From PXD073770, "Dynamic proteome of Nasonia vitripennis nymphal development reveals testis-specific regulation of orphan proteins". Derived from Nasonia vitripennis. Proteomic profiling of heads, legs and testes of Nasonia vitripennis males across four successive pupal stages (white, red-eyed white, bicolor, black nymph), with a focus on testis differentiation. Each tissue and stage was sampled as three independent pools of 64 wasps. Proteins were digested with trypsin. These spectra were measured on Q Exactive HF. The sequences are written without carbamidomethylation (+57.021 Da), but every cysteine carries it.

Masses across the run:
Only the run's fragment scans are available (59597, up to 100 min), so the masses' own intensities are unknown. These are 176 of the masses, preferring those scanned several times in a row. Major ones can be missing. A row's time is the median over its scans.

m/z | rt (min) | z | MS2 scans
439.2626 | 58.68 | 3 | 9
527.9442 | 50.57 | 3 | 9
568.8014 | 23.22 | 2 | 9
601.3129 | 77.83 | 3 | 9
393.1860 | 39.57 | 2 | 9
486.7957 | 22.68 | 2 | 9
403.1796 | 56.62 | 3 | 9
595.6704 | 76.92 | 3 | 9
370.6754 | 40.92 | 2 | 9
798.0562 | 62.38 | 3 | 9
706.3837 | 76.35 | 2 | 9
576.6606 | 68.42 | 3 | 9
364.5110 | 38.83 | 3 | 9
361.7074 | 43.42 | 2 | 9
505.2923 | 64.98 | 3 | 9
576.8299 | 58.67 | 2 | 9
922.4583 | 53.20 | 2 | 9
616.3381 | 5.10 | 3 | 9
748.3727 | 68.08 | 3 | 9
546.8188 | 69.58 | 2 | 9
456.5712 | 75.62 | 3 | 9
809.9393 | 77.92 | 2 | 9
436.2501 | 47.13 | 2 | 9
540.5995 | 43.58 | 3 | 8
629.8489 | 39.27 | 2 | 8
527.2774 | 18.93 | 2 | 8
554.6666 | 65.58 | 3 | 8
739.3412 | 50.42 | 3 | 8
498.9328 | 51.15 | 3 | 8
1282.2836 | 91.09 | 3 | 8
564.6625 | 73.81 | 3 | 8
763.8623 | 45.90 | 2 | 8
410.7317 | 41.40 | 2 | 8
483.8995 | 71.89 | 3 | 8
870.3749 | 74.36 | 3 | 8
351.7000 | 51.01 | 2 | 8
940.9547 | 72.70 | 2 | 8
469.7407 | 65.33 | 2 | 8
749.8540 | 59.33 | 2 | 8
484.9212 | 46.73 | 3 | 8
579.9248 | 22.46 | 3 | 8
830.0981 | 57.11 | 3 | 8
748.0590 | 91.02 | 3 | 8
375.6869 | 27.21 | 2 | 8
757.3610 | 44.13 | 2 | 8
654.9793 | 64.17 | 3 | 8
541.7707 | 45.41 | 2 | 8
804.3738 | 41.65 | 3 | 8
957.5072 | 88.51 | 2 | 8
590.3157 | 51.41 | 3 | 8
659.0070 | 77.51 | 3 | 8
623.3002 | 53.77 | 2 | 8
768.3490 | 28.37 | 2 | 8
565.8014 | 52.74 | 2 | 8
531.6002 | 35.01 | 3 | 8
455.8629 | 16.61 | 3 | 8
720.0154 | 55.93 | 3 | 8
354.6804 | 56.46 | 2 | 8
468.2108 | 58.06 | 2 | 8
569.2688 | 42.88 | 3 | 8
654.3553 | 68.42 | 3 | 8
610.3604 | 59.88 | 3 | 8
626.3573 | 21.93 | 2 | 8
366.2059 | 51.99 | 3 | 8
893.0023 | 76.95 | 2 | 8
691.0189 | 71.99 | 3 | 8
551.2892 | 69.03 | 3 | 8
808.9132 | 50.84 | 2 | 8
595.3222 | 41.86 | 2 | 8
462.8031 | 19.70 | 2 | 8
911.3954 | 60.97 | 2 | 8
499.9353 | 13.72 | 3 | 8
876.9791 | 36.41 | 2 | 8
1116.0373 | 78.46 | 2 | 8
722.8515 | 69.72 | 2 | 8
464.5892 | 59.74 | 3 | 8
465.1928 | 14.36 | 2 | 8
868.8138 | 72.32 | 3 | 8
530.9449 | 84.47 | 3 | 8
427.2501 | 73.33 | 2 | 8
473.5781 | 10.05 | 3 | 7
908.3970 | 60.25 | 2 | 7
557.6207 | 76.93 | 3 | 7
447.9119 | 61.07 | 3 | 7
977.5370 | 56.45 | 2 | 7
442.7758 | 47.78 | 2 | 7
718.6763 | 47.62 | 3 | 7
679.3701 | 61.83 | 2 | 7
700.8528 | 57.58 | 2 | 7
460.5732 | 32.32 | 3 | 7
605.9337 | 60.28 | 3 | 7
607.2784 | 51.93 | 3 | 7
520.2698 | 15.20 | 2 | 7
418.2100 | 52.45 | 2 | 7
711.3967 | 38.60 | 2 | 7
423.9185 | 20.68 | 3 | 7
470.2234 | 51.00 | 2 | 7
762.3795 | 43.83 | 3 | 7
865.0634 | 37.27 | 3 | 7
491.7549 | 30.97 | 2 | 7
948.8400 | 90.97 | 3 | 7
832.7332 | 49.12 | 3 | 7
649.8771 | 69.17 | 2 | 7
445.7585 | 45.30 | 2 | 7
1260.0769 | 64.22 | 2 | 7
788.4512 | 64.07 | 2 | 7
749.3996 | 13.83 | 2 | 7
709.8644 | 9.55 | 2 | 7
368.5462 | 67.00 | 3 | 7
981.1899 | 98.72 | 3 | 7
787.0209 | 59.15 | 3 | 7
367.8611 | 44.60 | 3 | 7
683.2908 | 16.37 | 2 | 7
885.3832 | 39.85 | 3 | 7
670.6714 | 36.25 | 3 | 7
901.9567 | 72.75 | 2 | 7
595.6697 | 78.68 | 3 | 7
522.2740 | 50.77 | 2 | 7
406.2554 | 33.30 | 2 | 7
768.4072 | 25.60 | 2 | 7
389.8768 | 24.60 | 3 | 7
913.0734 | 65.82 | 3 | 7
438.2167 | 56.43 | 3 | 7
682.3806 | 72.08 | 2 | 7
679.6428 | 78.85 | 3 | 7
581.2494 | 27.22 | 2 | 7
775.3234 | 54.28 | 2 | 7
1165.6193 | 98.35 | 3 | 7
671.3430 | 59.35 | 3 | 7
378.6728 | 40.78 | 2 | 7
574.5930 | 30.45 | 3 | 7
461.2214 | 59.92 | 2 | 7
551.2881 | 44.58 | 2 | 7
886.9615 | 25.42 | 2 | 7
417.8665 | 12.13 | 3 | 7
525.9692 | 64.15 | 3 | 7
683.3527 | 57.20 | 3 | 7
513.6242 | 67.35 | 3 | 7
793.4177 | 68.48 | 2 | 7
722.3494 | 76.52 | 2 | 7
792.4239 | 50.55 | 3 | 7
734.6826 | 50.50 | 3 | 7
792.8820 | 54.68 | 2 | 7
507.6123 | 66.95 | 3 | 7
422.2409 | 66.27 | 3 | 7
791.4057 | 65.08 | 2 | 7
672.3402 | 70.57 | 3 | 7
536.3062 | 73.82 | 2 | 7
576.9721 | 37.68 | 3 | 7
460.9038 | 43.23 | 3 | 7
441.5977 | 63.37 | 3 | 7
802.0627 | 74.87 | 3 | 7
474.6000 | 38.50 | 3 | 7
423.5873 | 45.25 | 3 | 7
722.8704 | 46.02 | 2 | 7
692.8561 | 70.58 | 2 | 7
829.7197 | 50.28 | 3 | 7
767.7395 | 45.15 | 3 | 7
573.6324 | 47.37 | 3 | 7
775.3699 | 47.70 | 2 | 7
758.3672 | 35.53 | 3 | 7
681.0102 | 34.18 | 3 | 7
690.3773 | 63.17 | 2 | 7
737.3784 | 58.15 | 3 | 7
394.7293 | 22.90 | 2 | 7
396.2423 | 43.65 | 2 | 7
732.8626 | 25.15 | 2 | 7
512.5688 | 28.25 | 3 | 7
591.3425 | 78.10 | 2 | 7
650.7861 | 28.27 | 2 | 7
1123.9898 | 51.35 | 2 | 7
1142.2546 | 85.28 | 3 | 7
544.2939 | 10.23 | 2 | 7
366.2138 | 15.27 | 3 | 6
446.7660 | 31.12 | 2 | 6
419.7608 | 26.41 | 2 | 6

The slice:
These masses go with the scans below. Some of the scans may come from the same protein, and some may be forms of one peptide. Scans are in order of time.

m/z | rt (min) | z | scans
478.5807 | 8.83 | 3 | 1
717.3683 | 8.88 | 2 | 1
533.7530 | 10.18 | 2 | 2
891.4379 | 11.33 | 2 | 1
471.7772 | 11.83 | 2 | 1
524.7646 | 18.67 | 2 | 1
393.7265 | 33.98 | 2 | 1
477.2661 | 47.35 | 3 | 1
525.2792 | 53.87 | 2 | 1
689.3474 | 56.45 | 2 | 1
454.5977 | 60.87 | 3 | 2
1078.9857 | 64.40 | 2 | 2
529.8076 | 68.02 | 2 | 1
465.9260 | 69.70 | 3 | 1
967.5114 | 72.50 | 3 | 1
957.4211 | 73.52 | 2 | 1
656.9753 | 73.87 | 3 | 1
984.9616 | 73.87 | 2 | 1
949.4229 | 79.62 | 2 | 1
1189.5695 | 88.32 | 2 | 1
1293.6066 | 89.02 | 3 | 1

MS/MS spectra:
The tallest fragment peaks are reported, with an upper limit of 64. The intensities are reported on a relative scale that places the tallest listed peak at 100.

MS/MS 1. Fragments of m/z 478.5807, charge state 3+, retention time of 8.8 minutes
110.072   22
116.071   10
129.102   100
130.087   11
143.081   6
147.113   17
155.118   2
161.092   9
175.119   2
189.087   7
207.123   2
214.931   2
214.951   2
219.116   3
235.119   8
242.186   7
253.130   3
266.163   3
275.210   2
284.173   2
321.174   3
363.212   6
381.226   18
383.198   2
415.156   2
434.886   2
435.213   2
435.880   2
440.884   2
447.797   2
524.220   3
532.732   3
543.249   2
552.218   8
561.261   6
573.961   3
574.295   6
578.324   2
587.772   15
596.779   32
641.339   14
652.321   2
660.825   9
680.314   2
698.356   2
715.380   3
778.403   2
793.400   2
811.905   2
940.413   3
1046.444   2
Candidates, best first: {"LKANNDHPYPHK": "very strong"}
From: Lysine--tRNA ligase (100114247, A0A7M7GCQ5)
Assignments:
110.072   22 imm(H)
116.071   10 ?
129.102   100 y1-18
130.087   11 y1-17
143.081   6 ?
147.113   17 y1
155.118   2 ?
161.092   9 ?
175.119   2 ?
189.087   7 ?
207.123   2 int. HP-28
214.931   2 ?
214.951   2 ?
219.116   3 ?
235.119   8 int. HP
242.186   7 b2
253.130   3 ?
266.163   3 y2-18
275.210   2 ?
284.173   2 y2
321.174   3 y5^2
363.212   6 y3-18
381.226   18 y3
383.198   2 ?
415.156   2 int. ANND
434.886   2 ?
435.213   2 ?
435.880   2 ?
440.884   2 y11^3
447.797   2 ?
524.220   3 ?
532.732   3 ?
543.249   2 ?
552.218   8 ?
561.261   6 y9^2
573.961   3 ?
574.295   6 ?
578.324   2 ?
587.772   15 y10-18^2
596.779   32 y10^2
641.339   14 y5
652.321   2 y11-17^2
660.825   9 y11^2
680.314   2 ?
698.356   2 ?
715.380   3 ?
778.403   2 y6
793.400   2 b7
811.905   2 ?
940.413   3 ?
1046.444   2 ?

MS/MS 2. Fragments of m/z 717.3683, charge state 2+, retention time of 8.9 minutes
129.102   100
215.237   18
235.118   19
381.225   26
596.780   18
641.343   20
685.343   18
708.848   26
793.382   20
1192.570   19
Same neutral mass as scan 1, in a different charge state and at about the same time. The peaks in common include that scan's y3, y5 and y10^2.
Candidates, best first: {"LKANNDHPYPHK": "strong"}
From: Lysine--tRNA ligase (100114247, A0A7M7GCQ5)
Assignments:
129.102   100 y1-18
215.237   18 ?
235.118   19 int. HP
381.225   26 y3
596.780   18 y10^2
641.343   20 y5
685.343   18 ?
708.848   26 parent-17^2
793.382   20 ?
1192.570   19 y10

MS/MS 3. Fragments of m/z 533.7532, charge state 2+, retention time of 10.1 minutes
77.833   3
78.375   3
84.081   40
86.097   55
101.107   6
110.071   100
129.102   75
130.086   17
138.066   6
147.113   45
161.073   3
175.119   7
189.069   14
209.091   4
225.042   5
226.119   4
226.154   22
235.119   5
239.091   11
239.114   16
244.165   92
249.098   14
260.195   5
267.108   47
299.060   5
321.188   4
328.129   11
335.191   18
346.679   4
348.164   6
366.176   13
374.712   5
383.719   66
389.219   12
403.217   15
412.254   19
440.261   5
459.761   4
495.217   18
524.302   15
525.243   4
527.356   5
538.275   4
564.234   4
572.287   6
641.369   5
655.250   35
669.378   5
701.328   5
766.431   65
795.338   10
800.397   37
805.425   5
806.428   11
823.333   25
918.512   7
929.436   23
Candidates, best first: {"HEVECPAPK": "very strong"}
From: Lysine--tRNA ligase (100114247, A0A7M7GCQ5)
Assignments:
77.833   3 ?
78.375   3 ?
84.081   40 imm(K-17)
86.097   55 ?
101.107   6 imm(K)
110.071   100 imm(H)
129.102   75 y1-18
130.086   17 y1-17
138.066   6 ?
147.113   45 y1
161.073   3 ?
175.119   7 ?
189.069   14 ?
209.091   4 ?
225.042   5 ?
226.119   4 ?
226.154   22 y2-18
235.119   5 ?
239.091   11 ?
239.114   16 a2
244.165   92 y2
249.098   14 b2-18
260.195   5 ?
267.108   47 b2
299.060   5 ?
321.188   4 ?
328.129   11 b5^2
335.191   18 ?
346.679   4 ?
348.164   6 b3-18
366.176   13 b3
374.712   5 ?
383.719   66 ?
389.219   12 ?
403.217   15 ?
412.254   19 y4
440.261   5 ?
459.761   4 ?
495.217   18 b4
524.302   15 ?
525.243   4 parent-17^2
527.356   5 ?
538.275   4 ?
564.234   4 ?
572.287   6 y5
641.369   5 ?
655.250   35 b5
669.378   5 ?
701.328   5 y6
766.431   65 ?
795.338   10 ?
800.397   37 y7
805.425   5 ?
806.428   11 ?
823.333   25 b7
918.512   7 ?
929.436   23 y8

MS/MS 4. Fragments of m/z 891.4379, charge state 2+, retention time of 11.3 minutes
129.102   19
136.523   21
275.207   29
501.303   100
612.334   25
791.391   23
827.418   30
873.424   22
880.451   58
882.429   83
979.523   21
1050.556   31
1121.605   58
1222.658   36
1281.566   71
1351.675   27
Candidates, best first: {"EATEETAAVNHQPEKK": "very strong"}
From: Lysine--tRNA ligase (100114247, A0A7M7GCQ5)
Assignments:
129.102   19 y1-18
136.523   21 ?
275.207   29 y2
501.303   100 y4
612.334   25 y5-17
791.391   23 y14^2
827.418   30 ?
873.424   22 ?
880.451   58 y7
882.429   83 parent-18^2
979.523   21 y8
1050.556   31 y9
1121.605   58 y10
1222.658   36 y11
1281.566   71 b12
1351.675   27 y12

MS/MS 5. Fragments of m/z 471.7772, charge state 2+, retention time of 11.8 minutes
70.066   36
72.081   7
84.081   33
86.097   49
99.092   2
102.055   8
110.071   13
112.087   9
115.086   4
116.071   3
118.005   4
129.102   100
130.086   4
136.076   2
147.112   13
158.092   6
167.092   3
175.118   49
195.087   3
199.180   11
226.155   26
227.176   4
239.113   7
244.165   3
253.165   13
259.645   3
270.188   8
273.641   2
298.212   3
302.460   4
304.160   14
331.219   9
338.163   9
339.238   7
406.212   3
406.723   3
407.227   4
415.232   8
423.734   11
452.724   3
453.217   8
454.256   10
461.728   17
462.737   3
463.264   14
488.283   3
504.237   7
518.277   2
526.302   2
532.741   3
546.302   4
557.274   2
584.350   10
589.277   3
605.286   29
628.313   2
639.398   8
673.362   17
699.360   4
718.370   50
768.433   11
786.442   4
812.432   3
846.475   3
Candidates, best first: {"LRGQAIER": "very strong"}
From: Lysine--tRNA ligase (100114247, A0A7M7GCQ5)
Assignments:
70.066   36 ?
72.081   7 ?
84.081   33 ?
86.097   49 imm(L/I)
99.092   2 ?
102.055   8 imm(E)
110.071   13 ?
112.087   9 imm(R-17)
115.086   4 ?
116.071   3 ?
118.005   4 ?
129.102   100 ?
130.086   4 ?
136.076   2 ?
147.112   13 ?
158.092   6 y1-17
167.092   3 ?
175.118   49 y1
195.087   3 ?
199.180   11 ?
226.155   26 ?
227.176   4 ?
239.113   7 ?
244.165   3 ?
253.165   13 b2-17
259.645   3 ?
270.188   8 b2
273.641   2 ?
298.212   3 ?
302.460   4 ?
304.160   14 y2
331.219   9 ?
338.163   9 ?
339.238   7 ?
406.212   3 ?
406.723   3 y7-17^2
407.227   4 ?
415.232   8 y7^2
423.734   11 ?
452.724   3 ?
453.217   8 ?
454.256   10 ?
461.728   17 ?
462.737   3 ?
463.264   14 parent-17^2
488.283   3 y4
504.237   7 ?
518.277   2 ?
526.302   2 b5
532.741   3 ?
546.302   4 ?
557.274   2 ?
584.350   10 ?
589.277   3 ?
605.286   29 ?
628.313   2 ?
639.398   8 b6
673.362   17 y6
699.360   4 ?
718.370   50 ?
768.433   11 b7
786.442   4 ?
812.432   3 y7-17
846.475   3 ?

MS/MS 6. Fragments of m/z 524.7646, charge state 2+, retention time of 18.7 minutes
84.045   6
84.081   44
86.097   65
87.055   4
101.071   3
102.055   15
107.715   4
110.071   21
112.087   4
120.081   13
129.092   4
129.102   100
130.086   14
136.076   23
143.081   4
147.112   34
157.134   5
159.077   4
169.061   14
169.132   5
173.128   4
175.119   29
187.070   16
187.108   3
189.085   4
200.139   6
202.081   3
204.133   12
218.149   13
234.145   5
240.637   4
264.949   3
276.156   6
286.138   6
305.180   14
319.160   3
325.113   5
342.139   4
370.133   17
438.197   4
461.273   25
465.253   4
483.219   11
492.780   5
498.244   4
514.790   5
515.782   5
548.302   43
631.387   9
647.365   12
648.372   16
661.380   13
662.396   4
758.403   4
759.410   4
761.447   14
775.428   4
Candidates, best first: {"EGSNLSGVSAK": "strong"}
From: Suppressor of fused homolog (100116584, A0A7M7G2W3)
Assignments:
84.045   6 imm(E-18)
84.081   44 imm(K-17)
86.097   65 imm(L/I)
87.055   4 imm(N)
101.071   3 ?
102.055   15 a1
107.715   4 ?
110.071   21 ?
112.087   4 ?
120.081   13 ?
129.092   4 ?
129.102   100 y1-18
130.086   14 y1-17
136.076   23 ?
143.081   4 ?
147.112   34 y1
157.134   5 ?
159.077   4 a2
169.061   14 b2-18
169.132   5 ?
173.128   4 ?
175.119   29 ?
187.070   16 b2
187.108   3 int. VS
189.085   4 ?
200.139   6 y2-18
202.081   3 int. SN
204.133   12 ?
218.149   13 y2
234.145   5 ?
240.637   4 ?
264.949   3 ?
276.156   6 ?
286.138   6 ?
305.180   14 y3
319.160   3 ?
325.113   5 ?
342.139   4 ?
370.133   17 b4-18
438.197   4 ?
461.273   25 y5
465.253   4 ?
483.219   11 b5-18
492.780   5 ?
498.244   4 ?
514.790   5 ?
515.782   5 ?
548.302   43 y6
631.387   9 ?
647.365   12 ?
648.372   16 ?
661.380   13 y7
662.396   4 ?
758.403   4 y8-17
759.410   4 ?
761.447   14 ?
775.428   4 y8

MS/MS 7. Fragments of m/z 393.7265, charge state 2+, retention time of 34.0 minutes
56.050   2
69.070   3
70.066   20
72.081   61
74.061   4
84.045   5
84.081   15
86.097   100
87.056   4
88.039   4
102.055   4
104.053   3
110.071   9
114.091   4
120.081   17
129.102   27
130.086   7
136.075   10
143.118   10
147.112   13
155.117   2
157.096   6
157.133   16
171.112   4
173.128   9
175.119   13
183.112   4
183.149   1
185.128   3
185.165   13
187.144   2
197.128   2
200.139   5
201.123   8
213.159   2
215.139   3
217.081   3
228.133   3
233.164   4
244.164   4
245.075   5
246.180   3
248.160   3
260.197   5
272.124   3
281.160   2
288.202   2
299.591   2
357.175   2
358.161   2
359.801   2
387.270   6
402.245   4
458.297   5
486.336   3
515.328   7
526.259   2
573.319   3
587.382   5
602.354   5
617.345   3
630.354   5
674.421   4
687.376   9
Candidates, best first: {"VGDLNLR": "very strong"}
From: Peptidase S1 domain-containing protein (A0A7M7QIA4)
Assignments:
56.050   2 ?
69.070   3 ?
70.066   20 ?
72.081   61 imm(V)
74.061   4 ?
84.045   5 ?
84.081   15 ?
86.097   100 imm(L/I)
87.056   4 imm(N)
88.039   4 imm(D)
102.055   4 ?
104.053   3 ?
110.071   9 ?
114.091   4 ?
120.081   17 ?
129.102   27 a2
130.086   7 ?
136.075   10 ?
143.118   10 ?
147.112   13 ?
155.117   2 ?
157.096   6 b2
157.133   16 ?
171.112   4 ?
173.128   9 ?
175.119   13 y1
183.112   4 ?
183.149   1 ?
185.128   3 ?
185.165   13 ?
187.144   2 ?
197.128   2 ?
200.139   5 int. LN-28
201.123   8 ?
213.159   2 ?
215.139   3 ?
217.081   3 ?
228.133   3 int. LN
233.164   4 ?
244.164   4 ?
245.075   5 ?
246.180   3 ?
248.160   3 ?
260.197   5 ?
272.124   3 b3
281.160   2 ?
288.202   2 y2
299.591   2 ?
357.175   2 ?
358.161   2 ?
359.801   2 ?
387.270   6 ?
402.245   4 y3
458.297   5 ?
486.336   3 ?
515.328   7 y4
526.259   2 ?
573.319   3 ?
587.382   5 ?
602.354   5 ?
617.345   3 ?
630.354   5 y5
674.421   4 ?
687.376   9 y6

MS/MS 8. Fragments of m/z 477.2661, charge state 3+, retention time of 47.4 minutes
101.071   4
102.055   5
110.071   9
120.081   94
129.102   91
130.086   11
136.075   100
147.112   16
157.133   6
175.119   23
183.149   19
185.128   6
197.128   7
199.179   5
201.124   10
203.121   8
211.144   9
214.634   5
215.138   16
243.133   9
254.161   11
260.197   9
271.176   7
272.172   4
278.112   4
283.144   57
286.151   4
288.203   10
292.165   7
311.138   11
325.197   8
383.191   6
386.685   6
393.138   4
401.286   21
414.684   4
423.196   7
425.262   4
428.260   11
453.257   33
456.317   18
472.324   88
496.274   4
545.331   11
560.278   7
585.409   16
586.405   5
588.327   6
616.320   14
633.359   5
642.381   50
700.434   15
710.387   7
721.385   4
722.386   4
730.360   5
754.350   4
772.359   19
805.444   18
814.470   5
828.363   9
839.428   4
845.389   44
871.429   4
Candidates, best first: {"RPAQYNDIALLR": "strong"}
From: Peptidase S1 domain-containing protein (A0A7M7QIA4)
Assignments:
101.071   4 imm(Q)
102.055   5 ?
110.071   9 ?
120.081   94 ?
129.102   91 ?
130.086   11 ?
136.075   100 imm(Y)
147.112   16 ?
157.133   6 int. IA-28
175.119   23 y1
183.149   19 ?
185.128   6 int. IA
197.128   7 ?
199.179   5 ?
201.124   10 ?
203.121   8 ?
211.144   9 ?
214.634   5 ?
215.138   16 ?
243.133   9 ?
254.161   11 b2
260.197   9 ?
271.176   7 y2-17
272.172   4 ?
278.112   4 int. YN
283.144   57 ?
286.151   4 ?
288.203   10 y2
292.165   7 ?
311.138   11 ?
325.197   8 b3
383.191   6 ?
386.685   6 ?
393.138   4 int. YND
401.286   21 y3
414.684   4 b7-17^2
423.196   7 b7^2
425.262   4 a4
428.260   11 ?
453.257   33 b4
456.317   18 ?
472.324   88 y4
496.274   4 ?
545.331   11 ?
560.278   7 ?
585.409   16 y5
586.405   5 ?
588.327   6 a5
616.320   14 b5
633.359   5 ?
642.381   50 ?
700.434   15 y6
710.387   7 ?
721.385   4 ?
722.386   4 ?
730.360   5 b6
754.350   4 ?
772.359   19 ?
805.444   18 ?
814.470   5 y7
828.363   9 b7-17
839.428   4 ?
845.389   44 b7
871.429   4 ?

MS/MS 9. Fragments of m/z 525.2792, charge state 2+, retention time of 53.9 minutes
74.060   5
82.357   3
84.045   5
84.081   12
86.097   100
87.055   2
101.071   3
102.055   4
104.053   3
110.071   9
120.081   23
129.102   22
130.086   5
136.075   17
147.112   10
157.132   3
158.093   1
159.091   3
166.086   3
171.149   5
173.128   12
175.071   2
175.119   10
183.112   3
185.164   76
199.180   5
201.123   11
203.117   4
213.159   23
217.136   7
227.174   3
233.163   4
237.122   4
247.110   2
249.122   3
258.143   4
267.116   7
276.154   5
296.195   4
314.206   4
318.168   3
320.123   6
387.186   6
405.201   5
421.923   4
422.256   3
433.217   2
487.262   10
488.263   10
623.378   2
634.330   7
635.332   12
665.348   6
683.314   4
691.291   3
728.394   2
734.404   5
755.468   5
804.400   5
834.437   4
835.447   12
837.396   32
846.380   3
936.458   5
Candidates, best first: {"LVGDFIEEK": "very strong"}
From: Lysine--tRNA ligase (100114247, A0A7M7GCQ5)
Assignments:
74.060   5 ?
82.357   3 ?
84.045   5 imm(E-18)
84.081   12 imm(K-17)
86.097   100 imm(L/I)
87.055   2 ?
101.071   3 ?
102.055   4 imm(E)
104.053   3 ?
110.071   9 ?
120.081   23 imm(F)
129.102   22 y1-18
130.086   5 y1-17
136.075   17 ?
147.112   10 y1
157.132   3 ?
158.093   1 ?
159.091   3 ?
166.086   3 ?
171.149   5 ?
173.128   12 ?
175.071   2 ?
175.119   10 ?
183.112   3 ?
185.164   76 a2
199.180   5 ?
201.123   11 ?
203.117   4 ?
213.159   23 b2
217.136   7 ?
227.174   3 ?
233.163   4 ?
237.122   4 ?
247.110   2 ?
249.122   3 ?
258.143   4 y2-18
267.116   7 ?
276.154   5 y2
296.195   4 ?
314.206   4 ?
318.168   3 ?
320.123   6 int. GDF
387.186   6 y3-18
405.201   5 y3
421.923   4 ?
422.256   3 ?
433.217   2 ?
487.262   10 ?
488.263   10 ?
623.378   2 ?
634.330   7 ?
635.332   12 ?
665.348   6 y5
683.314   4 ?
691.291   3 ?
728.394   2 ?
734.404   5 ?
755.468   5 ?
804.400   5 ?
834.437   4 ?
835.447   12 ?
837.396   32 y7
846.380   3 ?
936.458   5 y8

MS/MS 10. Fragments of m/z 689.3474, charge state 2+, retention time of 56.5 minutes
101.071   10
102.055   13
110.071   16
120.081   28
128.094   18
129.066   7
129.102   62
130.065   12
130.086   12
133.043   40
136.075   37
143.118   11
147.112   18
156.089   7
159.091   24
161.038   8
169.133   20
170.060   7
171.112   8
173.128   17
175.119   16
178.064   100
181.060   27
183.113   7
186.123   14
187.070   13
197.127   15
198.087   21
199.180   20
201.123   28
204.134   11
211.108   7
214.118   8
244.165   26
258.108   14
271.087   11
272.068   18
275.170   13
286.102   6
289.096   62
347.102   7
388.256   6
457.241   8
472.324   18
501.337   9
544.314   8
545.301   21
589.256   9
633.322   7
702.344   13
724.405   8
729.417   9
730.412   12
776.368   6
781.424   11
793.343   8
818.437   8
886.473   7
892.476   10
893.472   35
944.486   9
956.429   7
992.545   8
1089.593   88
Candidates, best first: {"CQPVYNDLLAGK": "very strong"}
From: Peptidase S1 domain-containing protein (A0A7M7QIA4)
Assignments:
101.071   10 imm(Q)
102.055   13 ?
110.071   16 ?
120.081   28 ?
128.094   18 ?
129.066   7 ?
129.102   62 y1-18
130.065   12 ?
130.086   12 y1-17
133.043   40 a1
136.075   37 imm(Y)
143.118   11 ?
147.112   18 y1
156.089   7 ?
159.091   24 ?
161.038   8 ?
169.133   20 ?
170.060   7 ?
171.112   8 ?
173.128   17 ?
175.119   16 ?
178.064   100 ?
181.060   27 ?
183.113   7 ?
186.123   14 y2-18
187.070   13 ?
197.127   15 ?
198.087   21 ?
199.180   20 ?
201.123   28 ?
204.134   11 y2
211.108   7 ?
214.118   8 ?
244.165   26 ?
258.108   14 ?
271.087   11 b2-18
272.068   18 b2-17
275.170   13 y3
286.102   6 ?
289.096   62 b2
347.102   7 ?
388.256   6 y4
457.241   8 ?
472.324   18 ?
501.337   9 y5
544.314   8 ?
545.301   21 y10^2
589.256   9 ?
633.322   7 ?
702.344   13 int. PVYNDL
724.405   8 ?
729.417   9 ?
730.412   12 y7
776.368   6 ?
781.424   11 ?
793.343   8 ?
818.437   8 ?
886.473   7 ?
892.476   10 ?
893.472   35 y8
944.486   9 ?
956.429   7 ?
992.545   8 y9
1089.593   88 y10

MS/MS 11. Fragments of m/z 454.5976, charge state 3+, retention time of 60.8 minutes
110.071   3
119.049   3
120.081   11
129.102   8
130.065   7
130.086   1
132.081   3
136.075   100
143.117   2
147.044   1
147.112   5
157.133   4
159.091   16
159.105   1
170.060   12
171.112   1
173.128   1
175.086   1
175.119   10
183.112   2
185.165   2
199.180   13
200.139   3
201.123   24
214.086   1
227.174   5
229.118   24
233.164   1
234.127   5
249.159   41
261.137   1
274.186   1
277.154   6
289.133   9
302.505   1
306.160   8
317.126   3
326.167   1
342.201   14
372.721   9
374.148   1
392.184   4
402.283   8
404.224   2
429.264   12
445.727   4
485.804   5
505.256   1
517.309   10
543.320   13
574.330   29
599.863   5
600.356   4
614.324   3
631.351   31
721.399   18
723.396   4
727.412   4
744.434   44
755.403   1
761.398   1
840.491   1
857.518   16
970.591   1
Candidates, best first: {"YLDLIINDKVR": "very strong"}
From: Lysine--tRNA ligase (100114247, A0A7M7GCQ5)
Assignments:
110.071   3 ?
119.049   3 ?
120.081   11 ?
129.102   8 ?
130.065   7 ?
130.086   1 ?
132.081   3 ?
136.075   100 imm(Y)
143.117   2 ?
147.044   1 ?
147.112   5 ?
157.133   4 ?
159.091   16 ?
159.105   1 ?
170.060   12 ?
171.112   1 ?
173.128   1 ?
175.086   1 ?
175.119   10 y1
183.112   2 ?
185.165   2 ?
199.180   13 int. LI-28
200.139   3 ?
201.123   24 int. LD-28
214.086   1 ?
227.174   5 int. LI
229.118   24 int. LD
233.164   1 ?
234.127   5 ?
249.159   41 a2
261.137   1 ?
274.186   1 y2
277.154   6 b2
289.133   9 ?
302.505   1 ?
306.160   8 ?
317.126   3 ?
326.167   1 ?
342.201   14 int. LDL
372.721   9 y6^2
374.148   1 ?
392.184   4 b3
402.283   8 y3
404.224   2 ?
429.264   12 y7^2
445.727   4 ?
485.804   5 y8^2
505.256   1 ?
517.309   10 y4
543.320   13 y9^2
574.330   29 ?
599.863   5 y10^2
600.356   4 ?
614.324   3 y5-17
631.351   31 y5
721.399   18 ?
723.396   4 ?
727.412   4 y6-17
744.434   44 y6
755.403   1 ?
761.398   1 ?
840.491   1 y7-17
857.518   16 y7
970.591   1 ?

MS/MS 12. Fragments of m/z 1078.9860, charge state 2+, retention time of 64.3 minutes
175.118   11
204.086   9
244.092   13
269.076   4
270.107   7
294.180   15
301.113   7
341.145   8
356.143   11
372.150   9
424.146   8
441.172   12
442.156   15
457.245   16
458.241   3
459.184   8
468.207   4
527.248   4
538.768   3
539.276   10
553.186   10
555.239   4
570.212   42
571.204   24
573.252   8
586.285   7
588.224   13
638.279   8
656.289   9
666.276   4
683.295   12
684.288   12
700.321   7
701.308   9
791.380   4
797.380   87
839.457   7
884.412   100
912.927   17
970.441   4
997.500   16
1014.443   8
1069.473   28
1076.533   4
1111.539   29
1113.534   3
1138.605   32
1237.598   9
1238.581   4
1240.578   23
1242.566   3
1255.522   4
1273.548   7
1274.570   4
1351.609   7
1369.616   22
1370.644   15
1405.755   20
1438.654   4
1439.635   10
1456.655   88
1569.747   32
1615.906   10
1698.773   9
Candidates, best first: {"ESAGNEISEENISPNEYFK": "very strong"}
From: Lysine--tRNA ligase (100114247, A0A7M7GCQ5)
Assignments:
175.118   11 ?
204.086   9 ?
244.092   13 int. NE
269.076   4 ?
270.107   7 b3-18
294.180   15 y2
301.113   7 int. GNE
341.145   8 int. PNE
356.143   11 ?
372.150   9 int. AGNE
424.146   8 ?
441.172   12 b5-18
442.156   15 b5-17
457.245   16 y3
458.241   3 ?
459.184   8 b5
468.207   4 ?
527.248   4 ?
538.768   3 ?
539.276   10 ?
553.186   10 ?
555.239   4 ?
570.212   42 b6-18
571.204   24 b6-17
573.252   8 ?
586.285   7 y4
588.224   13 b6
638.279   8 ?
656.289   9 ?
666.276   4 ?
683.295   12 b7-18
684.288   12 b7-17
700.321   7 y5
701.308   9 b7
791.380   4 ?
797.380   87 y6
839.457   7 ?
884.412   100 y7
912.927   17 ?
970.441   4 ?
997.500   16 y8
1014.443   8 ?
1069.473   28 ?
1076.533   4 ?
1111.539   29 y9
1113.534   3 ?
1138.605   32 ?
1237.598   9 ?
1238.581   4 ?
1240.578   23 y10
1242.566   3 ?
1255.522   4 ?
1273.548   7 b12
1274.570   4 ?
1351.609   7 y11-18
1369.616   22 y11
1370.644   15 ?
1405.755   20 ?
1438.654   4 y12-18
1439.635   10 b14-18
1456.655   88 y12
1569.747   32 y13
1615.906   10 ?
1698.773   9 y14

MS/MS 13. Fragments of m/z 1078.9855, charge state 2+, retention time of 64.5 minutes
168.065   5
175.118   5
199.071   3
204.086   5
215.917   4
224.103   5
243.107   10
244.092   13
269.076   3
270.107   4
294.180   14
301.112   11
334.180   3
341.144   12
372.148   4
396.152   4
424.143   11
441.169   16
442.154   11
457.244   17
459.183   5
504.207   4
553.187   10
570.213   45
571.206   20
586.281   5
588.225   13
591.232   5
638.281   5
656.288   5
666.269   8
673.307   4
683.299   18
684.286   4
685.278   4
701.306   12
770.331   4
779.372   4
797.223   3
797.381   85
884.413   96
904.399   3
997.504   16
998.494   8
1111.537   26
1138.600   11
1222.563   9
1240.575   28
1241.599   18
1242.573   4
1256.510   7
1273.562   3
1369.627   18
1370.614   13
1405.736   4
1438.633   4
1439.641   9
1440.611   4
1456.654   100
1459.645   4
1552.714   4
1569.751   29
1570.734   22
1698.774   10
The same precursor as scan 12 and at about the same time. Recurring here: that scan's y7, y8, y9, y10, y11, y12, y13 and y14.
Candidates, best first: {"ESAGNEISEENISPNEYFK": "very strong"}
From: Lysine--tRNA ligase (100114247, A0A7M7GCQ5)
Assignments:
168.065   5 ?
175.118   5 ?
199.071   3 b2-18
204.086   5 ?
215.917   4 ?
224.103   5 ?
243.107   10 int. AGN
244.092   13 int. NE
269.076   3 ?
270.107   4 b3-18
294.180   14 y2
301.112   11 int. GNE
334.180   3 ?
341.144   12 int. PNE
372.148   4 int. AGNE
396.152   4 ?
424.143   11 ?
441.169   16 b5-18
442.154   11 b5-17
457.244   17 y3
459.183   5 b5
504.207   4 int. PNEY
553.187   10 ?
570.213   45 b6-18
571.206   20 b6-17
586.281   5 y4
588.225   13 b6
591.232   5 ?
638.281   5 ?
656.288   5 ?
666.269   8 ?
673.307   4 ?
683.299   18 b7-18
684.286   4 b7-17
685.278   4 ?
701.306   12 b7
770.331   4 b8-18
779.372   4 y6-18
797.223   3 ?
797.381   85 y6
884.413   96 y7
904.399   3 ?
997.504   16 y8
998.494   8 ?
1111.537   26 y9
1138.600   11 ?
1222.563   9 y10-18
1240.575   28 y10
1241.599   18 ?
1242.573   4 ?
1256.510   7 b12-17
1273.562   3 b12
1369.627   18 y11
1370.614   13 ?
1405.736   4 ?
1438.633   4 y12-18
1439.641   9 b14-18
1440.611   4 b14-17
1456.654   100 y12
1459.645   4 ?
1552.714   4 y13-17
1569.751   29 y13
1570.734   22 ?
1698.774   10 y14

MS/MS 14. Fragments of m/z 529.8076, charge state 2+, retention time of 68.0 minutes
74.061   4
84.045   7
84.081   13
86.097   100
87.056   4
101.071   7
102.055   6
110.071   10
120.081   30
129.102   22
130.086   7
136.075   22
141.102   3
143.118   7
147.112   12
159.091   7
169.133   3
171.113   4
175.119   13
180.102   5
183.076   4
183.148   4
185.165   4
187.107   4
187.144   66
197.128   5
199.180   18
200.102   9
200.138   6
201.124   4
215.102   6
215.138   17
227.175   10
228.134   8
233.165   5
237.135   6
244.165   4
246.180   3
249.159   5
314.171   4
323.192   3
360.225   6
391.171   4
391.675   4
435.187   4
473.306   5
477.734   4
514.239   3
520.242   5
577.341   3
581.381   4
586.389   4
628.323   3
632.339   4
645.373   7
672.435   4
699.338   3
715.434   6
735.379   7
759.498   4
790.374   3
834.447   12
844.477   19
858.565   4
Candidates, best first: {"TLEELLNVK": "very strong"}
From: Lysine--tRNA ligase (100114247, A0A7M7GCQ5)
Assignments:
74.061   4 a1
84.045   7 imm(E-18)
84.081   13 imm(K-17)
86.097   100 imm(L/I)
87.056   4 imm(N)
101.071   7 ?
102.055   6 imm(E)
110.071   10 ?
120.081   30 ?
129.102   22 y1-18
130.086   7 y1-17
136.075   22 ?
141.102   3 ?
143.118   7 ?
147.112   12 y1
159.091   7 ?
169.133   3 ?
171.113   4 ?
175.119   13 ?
180.102   5 ?
183.076   4 ?
183.148   4 ?
185.165   4 ?
187.107   4 ?
187.144   66 a2
197.128   5 b2-18
199.180   18 int. LL-28
200.102   9 ?
200.138   6 int. LN-28
201.124   4 ?
215.102   6 ?
215.138   17 b2
227.175   10 int. LL
228.134   8 int. LN
233.165   5 ?
237.135   6 ?
244.165   4 ?
246.180   3 y2
249.159   5 ?
314.171   4 ?
323.192   3 ?
360.225   6 y3
391.171   4 ?
391.675   4 ?
435.187   4 ?
473.306   5 y4
477.734   4 ?
514.239   3 ?
520.242   5 ?
577.341   3 ?
581.381   4 ?
586.389   4 y5
628.323   3 ?
632.339   4 ?
645.373   7 ?
672.435   4 ?
699.338   3 ?
715.434   6 y6
735.379   7 ?
759.498   4 ?
790.374   3 ?
834.447   12 ?
844.477   19 y7
858.565   4 ?

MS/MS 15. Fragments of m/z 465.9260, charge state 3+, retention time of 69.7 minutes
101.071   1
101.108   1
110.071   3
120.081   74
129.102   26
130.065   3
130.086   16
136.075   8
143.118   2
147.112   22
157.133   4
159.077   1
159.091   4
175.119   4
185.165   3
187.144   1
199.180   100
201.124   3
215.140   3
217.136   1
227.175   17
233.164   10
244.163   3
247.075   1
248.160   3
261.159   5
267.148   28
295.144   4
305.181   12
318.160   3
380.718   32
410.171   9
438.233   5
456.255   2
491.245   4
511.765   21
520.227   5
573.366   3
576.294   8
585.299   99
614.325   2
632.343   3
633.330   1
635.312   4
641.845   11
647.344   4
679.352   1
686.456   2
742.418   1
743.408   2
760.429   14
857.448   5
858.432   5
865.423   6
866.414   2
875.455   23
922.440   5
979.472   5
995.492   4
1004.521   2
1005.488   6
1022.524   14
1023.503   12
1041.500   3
Candidates, best first: {"LIFFDLRGEGTK": "very strong"}
From: Lysine--tRNA ligase (100114247, A0A7M7GCQ5)
Assignments:
101.071   1 ?
101.108   1 imm(K)
110.071   3 ?
120.081   74 imm(F)
129.102   26 y1-18
130.065   3 ?
130.086   16 y1-17
136.075   8 ?
143.118   2 ?
147.112   22 y1
157.133   4 ?
159.077   1 int. GT
159.091   4 ?
175.119   4 ?
185.165   3 ?
187.144   1 ?
199.180   100 a2
201.124   3 ?
215.140   3 ?
217.136   1 ?
227.175   17 b2
233.164   10 int. IF-28
244.163   3 ?
247.075   1 ?
248.160   3 y2
261.159   5 int. IF
267.148   28 int. FF-28
295.144   4 int. FF
305.181   12 y3
318.160   3 ?
380.718   32 y7^2
410.171   9 int. FFD
438.233   5 y8^2
456.255   2 int. LRGE
491.245   4 y5
511.765   21 y9^2
520.227   5 ?
573.366   3 ?
576.294   8 y10-18^2
585.299   99 y10^2
614.325   2 ?
632.343   3 ?
633.330   1 y11-17^2
635.312   4 ?
641.845   11 y11^2
647.344   4 y6
679.352   1 ?
686.456   2 ?
742.418   1 y7-18
743.408   2 y7-17
760.429   14 y7
857.448   5 y8-18
858.432   5 y8-17
865.423   6 ?
866.414   2 ?
875.455   23 y8
922.440   5 ?
979.472   5 ?
995.492   4 ?
1004.521   2 y9-18
1005.488   6 y9-17
1022.524   14 y9
1023.503   12 ?
1041.500   3 ?

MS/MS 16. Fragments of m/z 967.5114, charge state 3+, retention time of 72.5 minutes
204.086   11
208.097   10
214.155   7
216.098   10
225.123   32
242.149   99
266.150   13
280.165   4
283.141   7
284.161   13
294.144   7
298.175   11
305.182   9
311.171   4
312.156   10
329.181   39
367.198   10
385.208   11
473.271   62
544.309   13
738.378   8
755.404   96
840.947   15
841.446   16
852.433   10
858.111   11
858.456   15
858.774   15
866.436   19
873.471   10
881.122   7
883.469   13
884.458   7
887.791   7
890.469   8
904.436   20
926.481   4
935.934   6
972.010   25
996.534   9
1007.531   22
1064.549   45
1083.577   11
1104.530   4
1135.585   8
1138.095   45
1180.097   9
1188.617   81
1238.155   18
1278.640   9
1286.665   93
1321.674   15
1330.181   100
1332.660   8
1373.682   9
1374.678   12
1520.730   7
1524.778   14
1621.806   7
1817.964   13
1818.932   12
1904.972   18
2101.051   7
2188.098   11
Candidates, best first: {"LQSPVTFNAYVRPACLSIQPNAPAGTK": "very strong"}
From: Peptidase S1 domain-containing protein (A0A7M7QIA4)
Assignments:
204.086   11 ?
208.097   10 ?
214.155   7 a2
216.098   10 int. QS
225.123   32 b2-17
242.149   99 b2
266.150   13 int. SPV-18
280.165   4 int. PVT-18
283.141   7 int. PNA
284.161   13 int. SPV
294.144   7 ?
298.175   11 int. PVT
305.182   9 y3
311.171   4 b3-18
312.156   10 b3-17
329.181   39 b3
367.198   10 ?
385.208   11 int. SPVT
473.271   62 y5
544.309   13 y6
738.378   8 y8-17
755.404   96 y8
840.947   15 y16^2
841.446   16 y16^2 M+1
852.433   10 ?
858.111   11 y24^3
858.456   15 ?
858.774   15 ?
866.436   19 y9-17
873.471   10 ?
881.122   7 ?
883.469   13 y9
884.458   7 ?
887.791   7 ?
890.469   8 y17^2
904.436   20 ?
926.481   4 ?
935.934   6 ?
972.010   25 y18^2
996.534   9 y10
1007.531   22 y19^2
1064.549   45 y20^2
1083.577   11 y11
1104.530   4 b10-17
1135.585   8 ?
1138.095   45 y21^2
1180.097   9 y22-17^2
1188.617   81 y22^2
1238.155   18 y23^2
1278.640   9 ?
1286.665   93 y24^2
1321.674   15 y25-17^2
1330.181   100 y25^2
1332.660   8 ?
1373.682   9 ?
1374.678   12 ?
1520.730   7 ?
1524.778   14 y15
1621.806   7 ?
1817.964   13 ?
1818.932   12 ?
1904.972   18 b17
2101.051   7 ?
2188.098   11 ?

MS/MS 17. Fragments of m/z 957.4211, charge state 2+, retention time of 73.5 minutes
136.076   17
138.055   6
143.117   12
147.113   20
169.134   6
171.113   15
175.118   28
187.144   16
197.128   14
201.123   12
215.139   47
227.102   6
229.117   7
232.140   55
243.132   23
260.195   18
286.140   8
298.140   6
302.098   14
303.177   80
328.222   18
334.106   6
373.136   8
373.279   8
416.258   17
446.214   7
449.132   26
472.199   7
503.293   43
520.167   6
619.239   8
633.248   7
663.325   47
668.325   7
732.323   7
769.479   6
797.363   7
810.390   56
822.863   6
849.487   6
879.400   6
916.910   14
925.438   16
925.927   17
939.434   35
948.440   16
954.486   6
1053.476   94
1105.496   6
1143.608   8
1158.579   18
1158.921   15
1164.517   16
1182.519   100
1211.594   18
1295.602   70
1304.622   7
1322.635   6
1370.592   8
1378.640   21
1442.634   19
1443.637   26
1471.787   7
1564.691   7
Candidates, best first: {"VADGEM(ox)LENEFCSIAGR": "very strong"}
From: Lysine--tRNA ligase (100114247, A0A7M7GCQ5)
Assignments:
136.076   17 ?
138.055   6 ?
143.117   12 a2
147.113   20 ?
169.134   6 ?
171.113   15 b2
175.118   28 y1
187.144   16 ?
197.128   14 ?
201.123   12 int. SI
215.139   47 int. LE-28
227.102   6 ?
229.117   7 ?
232.140   55 y2
243.132   23 int. LE
260.195   18 ?
286.140   8 b3
298.140   6 ?
302.098   14 int. DGE
303.177   80 y3
328.222   18 ?
334.106   6 int. GEM(ox)
373.136   8 int. ENE
373.279   8 ?
416.258   17 y4
446.214   7 ?
449.132   26 int. DGEM(ox)
472.199   7 b5
503.293   43 y5
520.167   6 ?
619.239   8 b6
633.248   7 ?
663.325   47 y6
668.325   7 b7-64
732.323   7 b7
769.479   6 ?
797.363   7 b8-64
810.390   56 y7
822.863   6 ?
849.487   6 ?
879.400   6 ?
916.910   14 ?
925.438   16 ?
925.927   17 ?
939.434   35 y8
948.440   16 ?
954.486   6 ?
1053.476   94 y9
1105.496   6 ?
1143.608   8 ?
1158.579   18 ?
1158.921   15 ?
1164.517   16 y10-18
1182.519   100 y10
1211.594   18 ?
1295.602   70 y11
1304.622   7 ?
1322.635   6 ?
1370.592   8 ?
1378.640   21 y12-64
1442.634   19 y12
1443.637   26 y12 M+1
1471.787   7 ?
1564.691   7 ?

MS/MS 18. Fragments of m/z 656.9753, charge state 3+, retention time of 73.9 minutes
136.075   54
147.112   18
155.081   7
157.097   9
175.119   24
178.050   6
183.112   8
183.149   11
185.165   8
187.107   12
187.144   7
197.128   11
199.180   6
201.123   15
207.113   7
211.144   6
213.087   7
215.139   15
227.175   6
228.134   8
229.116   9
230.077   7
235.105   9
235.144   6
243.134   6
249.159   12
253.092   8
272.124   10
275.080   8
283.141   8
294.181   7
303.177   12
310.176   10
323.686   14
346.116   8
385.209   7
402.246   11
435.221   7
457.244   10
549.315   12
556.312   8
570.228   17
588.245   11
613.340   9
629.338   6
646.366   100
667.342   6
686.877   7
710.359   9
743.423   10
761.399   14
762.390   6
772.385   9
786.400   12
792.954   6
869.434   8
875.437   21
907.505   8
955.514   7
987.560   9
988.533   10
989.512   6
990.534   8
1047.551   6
Candidates, best first: {"EICNAYTELNDPFVQR": "very strong"}
From: Lysine--tRNA ligase (100114247, A0A7M7GCQ5)
Assignments:
136.075   54 imm(Y)
147.112   18 ?
155.081   7 ?
157.097   9 ?
175.119   24 y1
178.050   6 ?
183.112   8 ?
183.149   11 ?
185.165   8 ?
187.107   12 ?
187.144   7 ?
197.128   11 ?
199.180   6 ?
201.123   15 ?
207.113   7 ?
211.144   6 ?
213.087   7 int. DP
215.139   15 a2
227.175   6 ?
228.134   8 int. LN
229.116   9 ?
230.077   7 int. ND
235.105   9 ?
235.144   6 ?
243.134   6 b2
249.159   12 ?
253.092   8 ?
272.124   10 ?
275.080   8 int. CN
283.141   8 ?
294.181   7 ?
303.177   12 y2
310.176   10 ?
323.686   14 y5^2
346.116   8 int. CNA
385.209   7 ?
402.246   11 y3
435.221   7 ?
457.244   10 ?
549.315   12 y4
556.312   8 ?
570.228   17 b5-18
588.245   11 b5
613.340   9 ?
629.338   6 y5-17
646.366   100 y5
667.342   6 ?
686.877   7 ?
710.359   9 ?
743.423   10 ?
761.399   14 y6
762.390   6 ?
772.385   9 ?
786.400   12 ?
792.954   6 ?
869.434   8 ?
875.437   21 y7
907.505   8 ?
955.514   7 ?
987.560   9 ?
988.533   10 y8
989.512   6 ?
990.534   8 ?
1047.551   6 ?

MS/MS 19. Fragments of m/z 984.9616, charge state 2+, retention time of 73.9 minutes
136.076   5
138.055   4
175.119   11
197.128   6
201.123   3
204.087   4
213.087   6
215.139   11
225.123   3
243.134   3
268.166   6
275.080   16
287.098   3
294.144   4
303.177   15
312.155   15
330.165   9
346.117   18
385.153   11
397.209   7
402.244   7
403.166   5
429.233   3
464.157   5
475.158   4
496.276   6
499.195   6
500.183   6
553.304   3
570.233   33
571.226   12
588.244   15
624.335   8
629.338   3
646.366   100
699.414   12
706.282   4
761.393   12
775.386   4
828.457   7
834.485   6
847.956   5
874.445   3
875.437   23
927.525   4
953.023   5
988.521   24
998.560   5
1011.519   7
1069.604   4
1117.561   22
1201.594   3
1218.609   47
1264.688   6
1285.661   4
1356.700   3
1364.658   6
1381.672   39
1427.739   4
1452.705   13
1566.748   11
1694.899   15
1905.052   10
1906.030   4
The same neutral mass as scan 18, at another charge and at about the same time. The peaks in common include that scan's b5, y1, y2, y3, y5, y6, y7 and y8.
Candidates, best first: {"EICNAYTELNDPFVQR": "very strong"}
From: Lysine--tRNA ligase (100114247, A0A7M7GCQ5)
Assignments:
136.076   5 imm(Y)
138.055   4 ?
175.119   11 y1
197.128   6 ?
201.123   3 ?
204.087   4 ?
213.087   6 int. DP
215.139   11 a2
225.123   3 b2-18
243.134   3 b2
268.166   6 ?
275.080   16 int. CN
287.098   3 ?
294.144   4 ?
303.177   15 y2
312.155   15 ?
330.165   9 ?
346.117   18 int. CNA
385.153   11 b3-18
397.209   7 ?
402.244   7 y3
403.166   5 b3
429.233   3 ?
464.157   5 ?
475.158   4 ?
496.276   6 ?
499.195   6 b4-18
500.183   6 b4-17
553.304   3 ?
570.233   33 b5-18
571.226   12 ?
588.244   15 b5
624.335   8 ?
629.338   3 y5-17
646.366   100 y5
699.414   12 ?
706.282   4 ?
761.393   12 y6
775.386   4 ?
828.457   7 ?
834.485   6 ?
847.956   5 ?
874.445   3 ?
875.437   23 y7
927.525   4 ?
953.023   5 ?
988.521   24 y8
998.560   5 ?
1011.519   7 ?
1069.604   4 ?
1117.561   22 y9
1201.594   3 y10-17
1218.609   47 y10
1264.688   6 ?
1285.661   4 ?
1356.700   3 ?
1364.658   6 y11-17
1381.672   39 y11
1427.739   4 ?
1452.705   13 y12
1566.748   11 y13
1694.899   15 ?
1905.052   10 ?
1906.030   4 ?

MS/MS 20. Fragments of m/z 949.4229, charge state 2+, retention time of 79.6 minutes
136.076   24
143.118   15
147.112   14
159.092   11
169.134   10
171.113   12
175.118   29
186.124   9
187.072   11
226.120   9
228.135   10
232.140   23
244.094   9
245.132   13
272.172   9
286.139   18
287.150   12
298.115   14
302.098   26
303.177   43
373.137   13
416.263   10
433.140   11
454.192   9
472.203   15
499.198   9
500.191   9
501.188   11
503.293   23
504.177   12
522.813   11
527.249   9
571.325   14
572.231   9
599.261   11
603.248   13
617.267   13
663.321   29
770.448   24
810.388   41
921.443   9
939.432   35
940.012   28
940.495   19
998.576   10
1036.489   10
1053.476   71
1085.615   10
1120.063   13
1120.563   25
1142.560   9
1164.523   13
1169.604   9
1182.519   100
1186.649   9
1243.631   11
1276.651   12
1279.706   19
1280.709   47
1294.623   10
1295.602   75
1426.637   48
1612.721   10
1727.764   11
Relative to scan 17, this peptide measures about 16.00 Da lighter. Recurring here: that scan's y4, y5, y6, y7, y8, y9, y10 and y11. Shifted by that mass: that scan's b6 to 603.248, y12 to 1426.637.
Candidates, best first: {"VADGEMLENEFCSIAGR": "very strong"}
From: Lysine--tRNA ligase (100114247, A0A7M7GCQ5)
Assignments:
136.076   24 ?
143.118   15 a2
147.112   14 ?
159.092   11 ?
169.134   10 ?
171.113   12 b2
175.118   29 y1
186.124   9 ?
187.072   11 int. AD
226.120   9 ?
228.135   10 ?
232.140   23 y2
244.094   9 int. EN
245.132   13 int. ML
272.172   9 ?
286.139   18 b3
287.150   12 ?
298.115   14 ?
302.098   26 int. DGE
303.177   43 y3
373.137   13 int. ENE
416.263   10 y4
433.140   11 int. DGEM
454.192   9 b5-18
472.203   15 b5
499.198   9 ?
500.191   9 ?
501.188   11 ?
503.293   23 y5
504.177   12 ?
522.813   11 ?
527.249   9 ?
571.325   14 ?
572.231   9 ?
599.261   11 ?
603.248   13 b6
617.267   13 ?
663.321   29 y6
770.448   24 ?
810.388   41 y7
921.443   9 ?
939.432   35 y8
940.012   28 ?
940.495   19 ?
998.576   10 ?
1036.489   10 ?
1053.476   71 y9
1085.615   10 ?
1120.063   13 ?
1120.563   25 ?
1142.560   9 ?
1164.523   13 ?
1169.604   9 ?
1182.519   100 y10
1186.649   9 ?
1243.631   11 ?
1276.651   12 ?
1279.706   19 ?
1280.709   47 ?
1294.623   10 ?
1295.602   75 y11
1426.637   48 y12
1612.721   10 y14
1727.764   11 ?

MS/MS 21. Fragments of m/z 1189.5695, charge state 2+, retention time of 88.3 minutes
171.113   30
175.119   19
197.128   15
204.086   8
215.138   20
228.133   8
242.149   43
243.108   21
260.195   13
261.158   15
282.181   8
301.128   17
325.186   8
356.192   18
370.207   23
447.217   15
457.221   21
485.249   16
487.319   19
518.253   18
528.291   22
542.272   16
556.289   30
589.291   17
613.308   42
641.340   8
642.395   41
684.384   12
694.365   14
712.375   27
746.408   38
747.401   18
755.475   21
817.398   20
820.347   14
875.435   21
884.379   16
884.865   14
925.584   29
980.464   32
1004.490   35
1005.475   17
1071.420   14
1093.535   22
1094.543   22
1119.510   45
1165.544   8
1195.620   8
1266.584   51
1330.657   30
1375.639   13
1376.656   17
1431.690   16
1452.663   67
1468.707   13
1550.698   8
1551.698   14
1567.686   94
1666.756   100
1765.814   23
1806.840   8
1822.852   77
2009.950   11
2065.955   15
Candidates, best first: {"AVAAGWGVVDWFDEEGSDNLLK": "very strong"}
From: Peptidase S1 domain-containing protein (A0A7M7QIA4)
Assignments:
171.113   30 b2
175.119   19 ?
197.128   15 ?
204.086   8 ?
215.138   20 ?
228.133   8 int. NL
242.149   43 b3
243.108   21 ?
260.195   13 y2
261.158   15 ?
282.181   8 ?
301.128   17 int. GWG
325.186   8 ?
356.192   18 ?
370.207   23 b5
447.217   15 ?
457.221   21 ?
485.249   16 ?
487.319   19 y4
518.253   18 ?
528.291   22 a6
542.272   16 ?
556.289   30 b6
589.291   17 ?
613.308   42 b7
641.340   8 ?
642.395   41 ?
684.384   12 a8
694.365   14 b8-18
712.375   27 b8
746.408   38 y7
747.401   18 ?
755.475   21 ?
817.398   20 ?
820.347   14 ?
875.435   21 y8
884.379   16 ?
884.865   14 ?
925.584   29 ?
980.464   32 ?
1004.490   35 y9
1005.475   17 ?
1071.420   14 ?
1093.535   22 ?
1094.543   22 b11-18
1119.510   45 y10
1165.544   8 ?
1195.620   8 ?
1266.584   51 y11
1330.657   30 ?
1375.639   13 ?
1376.656   17 ?
1431.690   16 ?
1452.663   67 y12
1468.707   13 ?
1550.698   8 ?
1551.698   14 ?
1567.686   94 y13
1666.756   100 y14
1765.814   23 y15
1806.840   8 ?
1822.852   77 y16
2009.950   11 ?
2065.955   15 y18

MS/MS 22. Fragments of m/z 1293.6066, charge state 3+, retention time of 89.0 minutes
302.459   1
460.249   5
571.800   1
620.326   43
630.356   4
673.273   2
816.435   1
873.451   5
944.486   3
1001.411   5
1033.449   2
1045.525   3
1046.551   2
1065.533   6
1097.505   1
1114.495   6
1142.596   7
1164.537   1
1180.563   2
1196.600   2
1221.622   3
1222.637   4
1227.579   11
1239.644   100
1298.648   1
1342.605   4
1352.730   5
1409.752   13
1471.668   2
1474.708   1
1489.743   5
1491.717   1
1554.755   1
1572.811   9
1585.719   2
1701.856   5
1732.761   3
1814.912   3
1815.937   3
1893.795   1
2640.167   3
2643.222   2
Candidates, best first: {"DKAAGDDEAQLIDENFCTALEYGLPPTAGWGIGIDR": "very strong"}
From: Lysine--tRNA ligase (100114247, A0A7M7GCQ5)
Assignments:
302.459   1 ?
460.249   5 y4
571.800   1 y11^2
620.326   43 y12^2
630.356   4 y6
673.273   2 b7
816.435   1 y7
873.451   5 y8
944.486   3 y9
1001.411   5 b10
1033.449   2 ?
1045.525   3 y10
1046.551   2 ?
1065.533   6 ?
1097.505   1 ?
1114.495   6 b11
1142.596   7 y11
1164.537   1 ?
1180.563   2 ?
1196.600   2 ?
1221.622   3 y12-18
1222.637   4 ?
1227.579   11 b12
1239.644   100 y12
1298.648   1 ?
1342.605   4 b13
1352.730   5 y13
1409.752   13 y14
1471.668   2 b14
1474.708   1 ?
1489.743   5 ?
1491.717   1 ?
1554.755   1 ?
1572.811   9 y15
1585.719   2 ?
1701.856   5 y16
1732.761   3 b16
1814.912   3 ?
1815.937   3 ?
1893.795   1 ?
2640.167   3 b24
2643.222   2 ?

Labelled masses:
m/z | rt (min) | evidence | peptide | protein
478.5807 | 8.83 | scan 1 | LKANNDHPYPHK | Lysine--tRNA ligase (A0A7M7GCQ5)
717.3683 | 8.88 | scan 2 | LKANNDHPYPHK | Lysine--tRNA ligase (A0A7M7GCQ5)
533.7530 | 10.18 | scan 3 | HEVECPAPK | Lysine--tRNA ligase (A0A7M7GCQ5)
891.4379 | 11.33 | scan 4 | EATEETAAVNHQPEKK | Lysine--tRNA ligase (A0A7M7GCQ5)
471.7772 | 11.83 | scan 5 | LRGQAIER | Lysine--tRNA ligase (A0A7M7GCQ5)
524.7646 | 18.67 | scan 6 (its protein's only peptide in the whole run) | EGSNLSGVSAK | Suppressor of fused homolog (A0A7M7G2W3) (rests on one peptide)
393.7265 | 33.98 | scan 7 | VGDLNLR | Peptidase S1 domain-containing protein (A0A7M7QIA4)
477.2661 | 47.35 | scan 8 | RPAQYNDIALLR | Peptidase S1 domain-containing protein (A0A7M7QIA4)
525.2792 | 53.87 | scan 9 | LVGDFIEEK | Lysine--tRNA ligase (A0A7M7GCQ5)
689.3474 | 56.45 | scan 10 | CQPVYNDLLAGK | Peptidase S1 domain-containing protein (A0A7M7QIA4)
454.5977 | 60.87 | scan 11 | YLDLIINDKVR | Lysine--tRNA ligase (A0A7M7GCQ5)
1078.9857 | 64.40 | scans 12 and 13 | ESAGNEISEENISPNEYFK | Lysine--tRNA ligase (A0A7M7GCQ5)
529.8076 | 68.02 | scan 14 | TLEELLNVK | Lysine--tRNA ligase (A0A7M7GCQ5)
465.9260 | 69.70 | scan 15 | LIFFDLRGEGTK | Lysine--tRNA ligase (A0A7M7GCQ5)
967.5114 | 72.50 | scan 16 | LQSPVTFNAYVRPACLSIQPNAPAGTK | Peptidase S1 domain-containing protein (A0A7M7QIA4)
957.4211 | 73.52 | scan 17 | VADGEM(ox)LENEFCSIAGR | Lysine--tRNA ligase (A0A7M7GCQ5)
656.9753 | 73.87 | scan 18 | EICNAYTELNDPFVQR | Lysine--tRNA ligase (A0A7M7GCQ5)
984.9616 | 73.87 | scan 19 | EICNAYTELNDPFVQR | Lysine--tRNA ligase (A0A7M7GCQ5)
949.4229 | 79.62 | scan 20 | VADGEMLENEFCSIAGR | Lysine--tRNA ligase (A0A7M7GCQ5)
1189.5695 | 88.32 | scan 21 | AVAAGWGVVDWFDEEGSDNLLK | Peptidase S1 domain-containing protein (A0A7M7QIA4)
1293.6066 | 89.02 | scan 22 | DKAAGDDEAQLIDENFCTALEYGLPPTAGWGIGIDR | Lysine--tRNA ligase (A0A7M7GCQ5)

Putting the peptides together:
- Scans 1, 2, 3, 4, 5, 9, 11, 12, 13, 14, 15, 17, 18, 19, 20 and 22: 12 peptides of Lysine--tRNA ligase (100114247, A0A7M7GCQ5). These scans cover residues 46-84, 102-118, 129-140, 218-228, 386-394, 417-425, 434-442, 481-496, 505-540 and 570-585 of its 585 residues.
- Scans 7, 8, 10, 16 and 21: 5 peptides of Peptidase S1 domain-containing protein (A0A7M7QIA4). These scans cover residues 47-58, 227-233 and 257-317 of its 417 residues.